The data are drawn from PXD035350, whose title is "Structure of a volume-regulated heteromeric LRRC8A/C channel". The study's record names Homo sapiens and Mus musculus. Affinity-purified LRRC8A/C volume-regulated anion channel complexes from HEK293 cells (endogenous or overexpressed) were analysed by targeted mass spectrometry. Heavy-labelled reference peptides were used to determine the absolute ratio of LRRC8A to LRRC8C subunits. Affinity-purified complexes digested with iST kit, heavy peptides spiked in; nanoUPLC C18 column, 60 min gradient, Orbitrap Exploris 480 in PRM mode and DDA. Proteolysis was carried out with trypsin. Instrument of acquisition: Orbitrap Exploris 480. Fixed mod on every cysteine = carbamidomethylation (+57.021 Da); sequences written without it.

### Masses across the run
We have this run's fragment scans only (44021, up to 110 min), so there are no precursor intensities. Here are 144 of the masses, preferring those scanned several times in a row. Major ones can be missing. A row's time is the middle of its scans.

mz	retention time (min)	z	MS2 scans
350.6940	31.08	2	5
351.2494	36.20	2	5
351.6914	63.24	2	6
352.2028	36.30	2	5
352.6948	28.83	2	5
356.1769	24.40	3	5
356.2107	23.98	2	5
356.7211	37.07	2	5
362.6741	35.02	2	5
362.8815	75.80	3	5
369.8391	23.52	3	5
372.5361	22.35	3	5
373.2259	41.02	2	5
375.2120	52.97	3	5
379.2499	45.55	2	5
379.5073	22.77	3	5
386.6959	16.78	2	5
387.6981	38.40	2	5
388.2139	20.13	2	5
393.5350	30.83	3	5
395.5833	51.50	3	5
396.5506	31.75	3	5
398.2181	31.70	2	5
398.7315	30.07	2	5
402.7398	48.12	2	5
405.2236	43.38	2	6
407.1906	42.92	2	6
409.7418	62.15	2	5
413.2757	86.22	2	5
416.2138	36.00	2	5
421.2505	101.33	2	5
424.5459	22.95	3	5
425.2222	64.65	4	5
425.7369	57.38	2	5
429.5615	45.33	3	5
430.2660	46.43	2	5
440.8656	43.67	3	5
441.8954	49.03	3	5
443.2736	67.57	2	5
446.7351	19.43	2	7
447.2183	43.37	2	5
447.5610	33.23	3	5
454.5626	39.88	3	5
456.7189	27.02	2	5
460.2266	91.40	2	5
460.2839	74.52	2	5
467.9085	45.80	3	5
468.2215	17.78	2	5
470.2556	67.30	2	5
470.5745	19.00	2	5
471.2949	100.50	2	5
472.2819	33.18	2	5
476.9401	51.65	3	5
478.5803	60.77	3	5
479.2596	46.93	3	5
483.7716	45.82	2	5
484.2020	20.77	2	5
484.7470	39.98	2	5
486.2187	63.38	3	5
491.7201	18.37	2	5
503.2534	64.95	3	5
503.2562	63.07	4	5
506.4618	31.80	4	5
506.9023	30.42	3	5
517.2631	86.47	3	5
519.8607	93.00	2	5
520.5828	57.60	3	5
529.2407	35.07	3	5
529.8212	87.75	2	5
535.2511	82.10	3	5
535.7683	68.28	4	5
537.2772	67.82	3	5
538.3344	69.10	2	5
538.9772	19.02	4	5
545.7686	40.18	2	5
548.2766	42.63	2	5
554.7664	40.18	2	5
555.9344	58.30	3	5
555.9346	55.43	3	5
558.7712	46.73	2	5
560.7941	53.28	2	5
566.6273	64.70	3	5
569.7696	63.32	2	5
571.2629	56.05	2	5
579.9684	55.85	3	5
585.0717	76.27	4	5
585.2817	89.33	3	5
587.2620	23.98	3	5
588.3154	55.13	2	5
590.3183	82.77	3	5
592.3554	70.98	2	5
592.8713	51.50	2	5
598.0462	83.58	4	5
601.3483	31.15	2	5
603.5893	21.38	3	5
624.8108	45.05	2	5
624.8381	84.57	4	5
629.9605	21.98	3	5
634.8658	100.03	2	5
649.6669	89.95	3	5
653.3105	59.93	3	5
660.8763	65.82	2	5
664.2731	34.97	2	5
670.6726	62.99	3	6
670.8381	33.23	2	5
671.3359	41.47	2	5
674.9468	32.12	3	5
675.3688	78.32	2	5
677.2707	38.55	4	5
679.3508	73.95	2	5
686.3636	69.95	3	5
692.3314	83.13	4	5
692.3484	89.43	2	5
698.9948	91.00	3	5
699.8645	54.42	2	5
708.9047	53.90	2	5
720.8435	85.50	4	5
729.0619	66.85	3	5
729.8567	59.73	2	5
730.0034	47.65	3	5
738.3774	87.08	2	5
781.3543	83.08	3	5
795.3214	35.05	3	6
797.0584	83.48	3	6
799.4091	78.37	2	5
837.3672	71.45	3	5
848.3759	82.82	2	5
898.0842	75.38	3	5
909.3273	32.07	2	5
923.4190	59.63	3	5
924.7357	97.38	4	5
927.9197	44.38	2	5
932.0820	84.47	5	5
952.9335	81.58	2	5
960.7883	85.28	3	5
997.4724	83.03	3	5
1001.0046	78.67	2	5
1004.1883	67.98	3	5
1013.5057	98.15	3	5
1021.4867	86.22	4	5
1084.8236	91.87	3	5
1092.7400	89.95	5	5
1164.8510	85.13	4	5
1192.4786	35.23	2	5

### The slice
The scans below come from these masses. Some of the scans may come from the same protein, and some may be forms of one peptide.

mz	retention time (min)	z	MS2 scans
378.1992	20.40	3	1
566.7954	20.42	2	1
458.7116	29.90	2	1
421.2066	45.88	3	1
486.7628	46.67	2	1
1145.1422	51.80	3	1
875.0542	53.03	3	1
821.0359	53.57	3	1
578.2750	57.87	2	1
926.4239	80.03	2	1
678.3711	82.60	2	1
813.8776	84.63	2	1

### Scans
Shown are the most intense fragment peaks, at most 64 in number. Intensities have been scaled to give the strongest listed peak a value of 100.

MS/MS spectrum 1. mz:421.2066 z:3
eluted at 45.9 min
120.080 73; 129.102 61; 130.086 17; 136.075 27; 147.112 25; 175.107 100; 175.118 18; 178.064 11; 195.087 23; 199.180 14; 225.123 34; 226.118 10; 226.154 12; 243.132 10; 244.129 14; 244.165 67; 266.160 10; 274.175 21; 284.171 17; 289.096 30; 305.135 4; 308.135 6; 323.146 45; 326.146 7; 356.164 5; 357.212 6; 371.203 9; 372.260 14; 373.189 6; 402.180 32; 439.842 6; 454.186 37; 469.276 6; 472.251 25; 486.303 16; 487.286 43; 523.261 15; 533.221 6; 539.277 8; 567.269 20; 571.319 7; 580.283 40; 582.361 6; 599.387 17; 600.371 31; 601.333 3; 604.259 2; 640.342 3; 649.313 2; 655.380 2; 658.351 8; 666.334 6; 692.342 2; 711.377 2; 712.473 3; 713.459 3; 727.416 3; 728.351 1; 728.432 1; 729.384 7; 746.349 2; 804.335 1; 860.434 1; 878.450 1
Identified fragments:
129.102 → y1-H2O+
402.180 → b3+
289.096 → b2+
147.112 → y1+
472.251 → y4+
284.171 → y2+
130.086 → y1-NH3+
266.160 → y2-H2O+
371.203 → y3+
658.351 → y6+
571.319 → y5+
729.384 → y7+
533.221 → b4+
640.342 → y6-H2O+
604.259 → b5+
711.377 → y7-H2O+
860.434 → y8+
Candidate: CQLMASVTSHK (confidence 0.99)
From: HAUS augmin-like complex subunit 3 (HAUS3, Q68CZ6)

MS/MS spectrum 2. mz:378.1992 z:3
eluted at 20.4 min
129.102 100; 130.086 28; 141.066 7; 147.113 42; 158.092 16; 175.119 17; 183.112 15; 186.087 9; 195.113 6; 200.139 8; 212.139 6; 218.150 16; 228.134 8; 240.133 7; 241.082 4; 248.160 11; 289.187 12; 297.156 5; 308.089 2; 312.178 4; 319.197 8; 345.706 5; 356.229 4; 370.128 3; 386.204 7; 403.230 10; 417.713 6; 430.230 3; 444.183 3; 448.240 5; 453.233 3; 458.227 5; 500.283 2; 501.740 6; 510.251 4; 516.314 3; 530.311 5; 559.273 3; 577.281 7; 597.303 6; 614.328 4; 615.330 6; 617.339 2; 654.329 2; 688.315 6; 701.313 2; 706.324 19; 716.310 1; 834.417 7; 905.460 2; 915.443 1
Identified fragments:
129.102 → y1-H2O+
147.113 → y1+
130.086 → y1-NH3+
706.324 → y6+
248.160 → y2+
200.139 → a2+
319.197 → y3+
228.134 → b2+
834.417 → y7+
577.281 → y5+
688.315 → y6-H2O+
417.713 → y7++
501.740 → y9-NH3++
458.227 → int(AKEE)
448.240 → y4+
510.251 → y9++
453.233 → y8++
430.230 → y4-H2O+
559.273 → y5-H2O+
905.460 → y8+
Candidate: LNAKEEEATK (confidence 0.99)
From: HAUS augmin-like complex subunit 3 (HAUS3, Q68CZ6)
Likely co-fragmented peptide: KVQSGNINAAK, 3+, precursor 377.22. Ions: y2+ 218.150, y3+ 289.187, b3+ 356.229, y4+ 403.230, b5+ 500.283, y5+ 516.314, b6+ 614.328

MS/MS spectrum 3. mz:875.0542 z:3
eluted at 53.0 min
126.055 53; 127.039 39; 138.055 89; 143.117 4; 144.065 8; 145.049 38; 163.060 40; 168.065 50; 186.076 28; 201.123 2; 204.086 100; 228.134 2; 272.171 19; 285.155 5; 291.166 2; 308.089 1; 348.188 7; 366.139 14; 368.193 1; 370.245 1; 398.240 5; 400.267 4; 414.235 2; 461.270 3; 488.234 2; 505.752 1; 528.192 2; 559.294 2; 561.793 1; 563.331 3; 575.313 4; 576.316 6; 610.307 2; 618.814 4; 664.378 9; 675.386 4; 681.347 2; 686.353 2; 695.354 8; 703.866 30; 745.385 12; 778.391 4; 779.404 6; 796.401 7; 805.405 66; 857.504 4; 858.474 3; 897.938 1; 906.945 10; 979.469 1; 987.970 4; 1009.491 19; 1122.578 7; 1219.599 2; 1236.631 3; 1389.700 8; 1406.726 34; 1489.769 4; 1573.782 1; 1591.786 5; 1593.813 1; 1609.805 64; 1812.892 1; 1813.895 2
Identified fragments:
204.086 → oxonium HexNAc
138.055 → oxonium HexNAc fragment
805.405 → Y1++
1609.805 → Y1+
168.065 → oxonium HexNAc-2H2O
1406.726 → Y0+
703.866 → Y0++
186.076 → oxonium HexNAc-H2O
272.171 → y2+
1009.491 → y8+
366.139 → oxonium HexHexNAc
906.945 → Y2++
664.378 → y5+
144.065 → oxonium HexNAc fragment
1122.578 → y9+
779.404 → y6+
398.240 → b4+
285.155 → b3+
400.267 → y3+
143.117 → a2+
618.814 → y10++
987.970 → Y3++
1236.631 → y10+
563.331 → y4+
610.307 → y10-NH3++
528.192 → oxonium Hex2HexNAc
1219.599 → y10-NH3+
1813.895 → Y2+ M+1
228.134 → int(LN)
561.793 → y9++
370.245 → a4+
1812.892 → Y2+
Candidate: GLN(HexNAc2Hex5)LTEDTYKPR (confidence 0.90)
From: Galectin-3-binding protein (LGALS3BP, Q08380)

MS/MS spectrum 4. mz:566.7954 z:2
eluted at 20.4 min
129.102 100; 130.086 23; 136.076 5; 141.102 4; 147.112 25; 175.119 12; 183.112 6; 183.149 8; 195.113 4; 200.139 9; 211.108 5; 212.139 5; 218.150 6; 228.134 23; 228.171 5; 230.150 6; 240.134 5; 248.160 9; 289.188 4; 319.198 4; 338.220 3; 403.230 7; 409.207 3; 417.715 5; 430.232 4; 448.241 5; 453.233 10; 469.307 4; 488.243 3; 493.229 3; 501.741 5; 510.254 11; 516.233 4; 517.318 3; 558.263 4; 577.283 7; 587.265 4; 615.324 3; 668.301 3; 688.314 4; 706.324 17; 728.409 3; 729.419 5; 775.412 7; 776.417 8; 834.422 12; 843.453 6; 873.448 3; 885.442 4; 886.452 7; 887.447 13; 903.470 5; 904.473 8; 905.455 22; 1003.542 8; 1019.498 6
The same neutral mass as scan 2, at another charge and at about the same time. Recurring here: scan 2's y4+, y5+, y6+, y7+, y7++, y8+, y8++ and y9++.
Identified fragments:
129.102 → y1-H2O+
147.112 → y1+
228.134 → b2+
130.086 → y1-NH3+
905.455 → y8+
706.324 → y6+
887.447 → y8-H2O+
834.422 → y7+
510.254 → y9++
453.233 → y8++
200.139 → a2+
248.160 → y2+
577.283 → y5+
1019.498 → y9+
230.150 → y2-H2O+
417.715 → y7++
501.741 → y9-NH3++
211.108 → b2-NH3+
448.241 → y4+
885.442 → b8+
430.232 → y4-H2O+
516.233 → int(KEEE)
688.314 → y6-H2O+
319.198 → y3+
Candidate: LNAKEEEATK (confidence 0.99)
From: HAUS augmin-like complex subunit 3 (HAUS3, Q68CZ6)

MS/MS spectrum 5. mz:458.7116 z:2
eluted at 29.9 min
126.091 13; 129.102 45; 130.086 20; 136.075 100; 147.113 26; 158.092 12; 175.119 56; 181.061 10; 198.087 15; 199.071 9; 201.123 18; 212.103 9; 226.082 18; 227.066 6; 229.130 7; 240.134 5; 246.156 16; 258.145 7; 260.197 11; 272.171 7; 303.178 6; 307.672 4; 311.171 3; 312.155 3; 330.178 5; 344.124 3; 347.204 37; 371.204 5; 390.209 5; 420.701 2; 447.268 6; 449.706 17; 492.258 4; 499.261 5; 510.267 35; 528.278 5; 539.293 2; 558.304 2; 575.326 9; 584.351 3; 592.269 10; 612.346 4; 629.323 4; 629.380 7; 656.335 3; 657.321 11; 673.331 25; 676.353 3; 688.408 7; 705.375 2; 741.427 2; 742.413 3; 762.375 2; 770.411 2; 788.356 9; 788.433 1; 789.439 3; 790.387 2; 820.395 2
Identified fragments:
136.075 → imm Y
175.119 → y1+
347.204 → y3+
510.267 → y4+
673.331 → y5+
226.082 → b2-H2O+
449.706 → precursor-H2O++
246.156 → y2+
158.092 → y1-NH3+
788.356 → y6+
229.130 → y2-NH3+
227.066 → b2-NH3+
330.178 → y3-NH3+
492.258 → y4-H2O+
Candidate: QDYYTAR (confidence 0.99)
From: HAUS augmin-like complex subunit 3 (HAUS3, Q68CZ6)

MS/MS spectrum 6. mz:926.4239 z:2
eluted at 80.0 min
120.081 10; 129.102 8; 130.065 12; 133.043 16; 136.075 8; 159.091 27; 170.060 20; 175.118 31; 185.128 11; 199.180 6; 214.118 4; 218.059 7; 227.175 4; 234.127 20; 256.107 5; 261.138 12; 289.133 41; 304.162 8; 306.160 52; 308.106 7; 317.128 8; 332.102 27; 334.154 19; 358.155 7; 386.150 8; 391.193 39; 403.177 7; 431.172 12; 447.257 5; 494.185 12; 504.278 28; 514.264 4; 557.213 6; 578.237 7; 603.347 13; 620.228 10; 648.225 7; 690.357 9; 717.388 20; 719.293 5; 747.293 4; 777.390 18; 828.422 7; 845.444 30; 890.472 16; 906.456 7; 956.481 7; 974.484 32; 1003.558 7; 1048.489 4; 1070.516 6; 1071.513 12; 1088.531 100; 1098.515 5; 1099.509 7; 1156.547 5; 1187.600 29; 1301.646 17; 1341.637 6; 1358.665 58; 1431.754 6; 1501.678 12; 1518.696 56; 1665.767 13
Identified fragments:
1088.531 → y9+
1358.665 → y12+
1518.696 → y13+
306.160 → a2+
391.193 → y3+
974.484 → y8+
175.118 → y1+
845.444 → y7+
1187.600 → y10+
504.278 → y4+
332.102 → int(CGN)
159.091 → imm W
717.388 → y6+
334.154 → b2+
1301.646 → y11+
133.043 → imm C(cam)
1665.767 → y14+
603.347 → y5+
1071.513 → y9-NH3+
494.185 → b3+
1501.678 → y13-NH3+
431.172 → int(CGNV)
120.081 → imm F
304.162 → y2+
828.422 → y7-NH3+
648.225 → b5-NH3+
218.059 → int(CG)
308.106 → int(FC)
956.481 → y8-H2O+
1341.637 → y12-NH3+
1070.516 → y9-H2O+
214.118 → int(NV)
747.293 → b6-NH3+
Candidate: WFCGNVNEQNVLSER (confidence 0.99)
From: HAUS augmin-like complex subunit 3 (HAUS3, Q68CZ6)

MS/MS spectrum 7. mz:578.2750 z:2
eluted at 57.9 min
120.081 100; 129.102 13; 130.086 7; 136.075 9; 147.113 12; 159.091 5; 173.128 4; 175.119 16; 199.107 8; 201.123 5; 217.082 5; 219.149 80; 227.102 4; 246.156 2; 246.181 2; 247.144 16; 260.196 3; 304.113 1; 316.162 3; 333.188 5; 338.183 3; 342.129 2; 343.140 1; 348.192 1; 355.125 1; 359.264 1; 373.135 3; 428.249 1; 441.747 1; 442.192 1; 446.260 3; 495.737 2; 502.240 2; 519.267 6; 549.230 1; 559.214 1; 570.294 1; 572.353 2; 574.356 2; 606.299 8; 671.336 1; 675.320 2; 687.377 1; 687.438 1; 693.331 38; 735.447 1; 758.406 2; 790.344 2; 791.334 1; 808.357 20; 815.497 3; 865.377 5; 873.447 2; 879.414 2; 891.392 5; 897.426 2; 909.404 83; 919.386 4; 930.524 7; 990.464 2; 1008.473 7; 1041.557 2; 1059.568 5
Identified fragments:
120.081 → imm F
909.404 → y8+
219.149 → a2+
693.331 → y6+
808.357 → y7+
175.119 → y1+
247.144 → b2+
606.299 → y5+
1008.473 → y9+
519.267 → y4+
159.091 → imm W
891.392 → y8-H2O+
217.082 → int(TD)
201.123 → int(VT)
333.188 → y3+
173.128 → int(VT-CO)
316.162 → y3-NH3+
246.156 → y2+
675.320 → y6-H2O+
990.464 → y9-H2O+
790.344 → y7-H2O+
502.240 → y4-NH3+
495.737 → y9-H2O++
304.113 → int(TDS)
348.192 → b3+
791.334 → y7-NH3+
Candidate: FVTDSSWSAR (confidence 0.99)
From: Galectin-3-binding protein (LGALS3BP, Q08380)

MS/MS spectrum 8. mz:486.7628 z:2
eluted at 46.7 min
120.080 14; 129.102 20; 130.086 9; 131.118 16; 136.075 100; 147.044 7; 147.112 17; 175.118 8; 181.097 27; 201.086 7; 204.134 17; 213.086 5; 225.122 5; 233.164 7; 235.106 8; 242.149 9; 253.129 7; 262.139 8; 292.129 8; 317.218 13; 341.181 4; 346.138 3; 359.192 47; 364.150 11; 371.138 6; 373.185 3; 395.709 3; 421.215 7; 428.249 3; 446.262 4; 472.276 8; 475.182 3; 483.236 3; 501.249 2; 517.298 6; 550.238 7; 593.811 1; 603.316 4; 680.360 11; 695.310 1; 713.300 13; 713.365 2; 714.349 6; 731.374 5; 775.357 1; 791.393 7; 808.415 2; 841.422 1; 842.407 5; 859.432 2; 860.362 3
Identified fragments:
359.192 → y3+
129.102 → y1-H2O+
147.112 → y1+
242.149 → b2+
130.086 → y1-NH3+
472.276 → y4+
262.139 → y2+
421.215 → y7-H2O++
714.349 → y6-NH3+
842.407 → y7-NH3+
225.122 → b2-NH3+
731.374 → y6+
341.181 → y3-H2O+
603.316 → y5+
483.236 → b4-H2O+
859.432 → y7+
713.365 → y6-H2O+
501.249 → b4+
841.422 → y7-H2O+
Candidate: IQQMLPDK (confidence 0.99)
From: REST corepressor 1 (RCOR1, Q9UKL0) (or a close relative)
Likely co-fragmented peptide: YQYAELGK, 2+, precursor 486.24. Ions: y2+ 204.134, b2+ 292.129, y3+ 317.218, y4+ 446.262, y5+ 517.298, y6+ 680.360, y7+ 808.415

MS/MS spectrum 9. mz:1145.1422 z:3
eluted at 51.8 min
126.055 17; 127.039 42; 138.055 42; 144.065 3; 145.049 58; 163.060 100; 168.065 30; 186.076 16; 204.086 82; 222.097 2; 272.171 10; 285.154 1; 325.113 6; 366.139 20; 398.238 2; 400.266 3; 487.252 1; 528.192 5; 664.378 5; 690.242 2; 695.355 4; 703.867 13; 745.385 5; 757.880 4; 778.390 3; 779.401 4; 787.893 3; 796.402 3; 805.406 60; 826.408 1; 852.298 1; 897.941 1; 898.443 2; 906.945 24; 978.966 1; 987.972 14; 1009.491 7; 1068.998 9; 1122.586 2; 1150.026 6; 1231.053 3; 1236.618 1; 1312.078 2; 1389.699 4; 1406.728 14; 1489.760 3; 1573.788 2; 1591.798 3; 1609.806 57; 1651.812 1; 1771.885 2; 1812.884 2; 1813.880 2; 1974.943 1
Identified fragments:
204.086 → oxonium HexNAc
805.406 → Y1++
1609.806 → Y1+
138.055 → oxonium HexNAc fragment
168.065 → oxonium HexNAc-2H2O
906.945 → Y2++
366.139 → oxonium HexHexNAc
186.076 → oxonium HexNAc-H2O
1406.728 → Y0+
987.972 → Y3++
703.867 → Y0++
272.171 → y2+
1068.998 → Y4++
1009.491 → y8+
1150.026 → Y5++
664.378 → y5+
528.192 → oxonium Hex2HexNAc
779.401 → y6+
400.266 → y3+
144.065 → oxonium HexNAc fragment
1122.586 → y9+
1813.880 → Y2+ M+1
1812.884 → Y2+
398.238 → b4+
1974.943 → Y3+
1236.618 → y10+
285.154 → b3+
Candidate: GLN(HexNAc2Hex10)LTEDTYKPR (confidence 0.90)
From: Galectin-3-binding protein (LGALS3BP, Q08380)

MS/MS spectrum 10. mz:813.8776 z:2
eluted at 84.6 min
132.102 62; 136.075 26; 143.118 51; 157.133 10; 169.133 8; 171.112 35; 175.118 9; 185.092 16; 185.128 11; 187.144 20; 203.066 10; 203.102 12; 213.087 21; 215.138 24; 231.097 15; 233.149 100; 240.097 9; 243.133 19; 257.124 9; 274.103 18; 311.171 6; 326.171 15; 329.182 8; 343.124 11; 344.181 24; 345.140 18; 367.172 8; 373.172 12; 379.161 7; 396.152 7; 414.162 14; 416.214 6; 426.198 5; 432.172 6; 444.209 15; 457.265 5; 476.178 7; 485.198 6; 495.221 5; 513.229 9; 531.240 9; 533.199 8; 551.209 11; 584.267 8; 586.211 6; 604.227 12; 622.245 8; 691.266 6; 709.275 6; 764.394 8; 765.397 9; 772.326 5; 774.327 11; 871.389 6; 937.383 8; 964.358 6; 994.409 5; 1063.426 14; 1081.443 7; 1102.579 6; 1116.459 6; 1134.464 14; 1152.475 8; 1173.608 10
Identified fragments:
233.149 → y2+
132.102 → y1+
143.118 → a2+
171.112 → b2+
136.075 → imm Y
344.181 → y3-H2O+
215.138 → y2-H2O+
213.087 → int(ET-H2O)
243.133 → int(IE)
274.103 → int(SDA)
345.140 → int(DASA)
231.097 → int(ET)
444.209 → b5+
1063.426 → b12-H2O+
1134.464 → b13-H2O+
203.102 → int(ET-CO)
373.172 → b4+
774.327 → b9+
185.128 → int(AI)
157.133 → int(AI-CO)
203.066 → int(SD)
513.229 → b6-H2O+
531.240 → b6+
1152.475 → b13+
584.267 → b7-H2O+
329.182 → int(GSAI)
937.383 → b10+
379.161 → int(YGSA)
1081.443 → b12+
416.214 → a5+
457.265 → y4-H2O+
994.409 → b11+
426.198 → b5-H2O+
Candidate: AVSDASAGDYGSAIETL (confidence 0.99)
From: Cleavage and polyadenylation specificity factor subunit 6 (CPSF6, Q16630)

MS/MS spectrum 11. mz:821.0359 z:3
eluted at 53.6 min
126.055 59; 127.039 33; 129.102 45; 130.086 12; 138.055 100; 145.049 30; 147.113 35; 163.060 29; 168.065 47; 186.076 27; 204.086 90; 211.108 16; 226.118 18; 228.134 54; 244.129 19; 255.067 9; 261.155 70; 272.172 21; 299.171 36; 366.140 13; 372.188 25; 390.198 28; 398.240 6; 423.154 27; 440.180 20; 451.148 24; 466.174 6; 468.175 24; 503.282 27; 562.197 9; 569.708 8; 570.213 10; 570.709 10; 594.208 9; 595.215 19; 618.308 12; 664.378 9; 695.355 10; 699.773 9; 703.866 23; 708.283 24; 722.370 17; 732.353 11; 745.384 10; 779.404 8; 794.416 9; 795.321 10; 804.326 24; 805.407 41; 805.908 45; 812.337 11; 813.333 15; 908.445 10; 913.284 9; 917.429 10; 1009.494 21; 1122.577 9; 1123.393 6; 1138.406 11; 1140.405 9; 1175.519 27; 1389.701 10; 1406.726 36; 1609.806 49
Identified fragments:
138.055 → oxonium HexNAc fragment
204.086 → oxonium HexNAc
1609.806 → Y1+
168.065 → oxonium HexNAc-2H2O
805.908 → Y1++ M+1
805.407 → Y1++
1406.726 → Y0+
186.076 → oxonium HexNAc-H2O
703.866 → Y0++
272.172 → y2+
1009.494 → y8+
366.140 → oxonium HexHexNAc
908.445 → y7+
1122.577 → y9+
664.378 → y5+
779.404 → y6+
398.240 → b4+
Candidate: GLN(HexNAc2Hex4)LTEDTYKPR (confidence 0.90)
From: Galectin-3-binding protein (LGALS3BP, Q08380)

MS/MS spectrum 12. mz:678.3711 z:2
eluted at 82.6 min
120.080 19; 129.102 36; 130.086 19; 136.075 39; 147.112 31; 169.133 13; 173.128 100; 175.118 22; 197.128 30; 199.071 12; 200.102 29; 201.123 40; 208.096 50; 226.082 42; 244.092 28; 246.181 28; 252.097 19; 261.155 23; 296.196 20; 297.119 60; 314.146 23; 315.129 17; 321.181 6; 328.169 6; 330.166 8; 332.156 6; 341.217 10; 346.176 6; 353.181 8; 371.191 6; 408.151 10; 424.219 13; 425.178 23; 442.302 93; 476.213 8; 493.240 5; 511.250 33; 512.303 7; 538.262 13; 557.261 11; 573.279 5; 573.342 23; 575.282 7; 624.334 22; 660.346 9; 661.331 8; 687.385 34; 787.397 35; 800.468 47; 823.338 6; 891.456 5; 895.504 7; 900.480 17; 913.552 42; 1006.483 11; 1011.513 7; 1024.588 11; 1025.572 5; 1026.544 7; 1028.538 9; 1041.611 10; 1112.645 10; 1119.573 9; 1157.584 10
Identified fragments:
442.302 → y4+
297.119 → b3-H2O+
800.468 → y7+
226.082 → b2-H2O+
913.552 → y8+
129.102 → y1-H2O+
687.385 → y6+
147.112 → y1+
244.092 → b2+
246.181 → y2+
314.146 → int(NAQ)
573.342 → y5+
425.178 → b4-H2O+
296.196 → int(PVV)
130.086 → y1-NH3+
315.129 → b3+
538.262 → b5-H2O+
1024.588 → y9-NH3+
1112.645 → y10+
1041.611 → y9+
341.217 → int(LLN)
328.169 → int(MPV)
Candidate: ENAQLLNMPVVK (confidence 0.99)
From: HAUS augmin-like complex subunit 3 (HAUS3, Q68CZ6)
Likely co-fragmented peptide: SLEQLYLSYNK, 2+, precursor 679.35. Ions: b2+ 201.123, y2+ 261.155, b3+ 330.166, y3+ 424.219, y4+ 511.250, y5+ 624.334, y6+ 787.397, y7+ 900.480, y8+ 1028.538, y9+ 1157.584

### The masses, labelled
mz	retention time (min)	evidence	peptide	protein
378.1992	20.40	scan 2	LNAKEEEATK	HAUS3
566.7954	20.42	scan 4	LNAKEEEATK	HAUS3
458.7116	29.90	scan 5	QDYYTAR	HAUS3
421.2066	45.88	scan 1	CQLMASVTSHK	HAUS3
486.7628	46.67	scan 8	IQQMLPDK	RCOR1 (or a close relative)
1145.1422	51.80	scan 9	GLN(HexNAc2Hex10)LTEDTYKPR	LGALS3BP
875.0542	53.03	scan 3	GLN(HexNAc2Hex5)LTEDTYKPR	LGALS3BP
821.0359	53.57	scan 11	GLN(HexNAc2Hex4)LTEDTYKPR	LGALS3BP
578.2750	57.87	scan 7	FVTDSSWSAR	LGALS3BP
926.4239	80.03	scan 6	WFCGNVNEQNVLSER	HAUS3
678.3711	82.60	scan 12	ENAQLLNMPVVK	HAUS3
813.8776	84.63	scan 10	AVSDASAGDYGSAIETL	CPSF6

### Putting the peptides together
- Scans 1, 2, 4, 5, 6 and 12: 5 peptides of HAUS augmin-like complex subunit 3 (HAUS3, Q68CZ6). These scans cover residues 42-56, 123-133, 137-146, 342-353 and 363-369 of its 603 residues.
- Scans 3, 7, 9 and 11: 2 peptides of Galectin-3-binding protein (LGALS3BP, Q08380). These scans cover residues 396-407 and 417-426 of its 585 residues.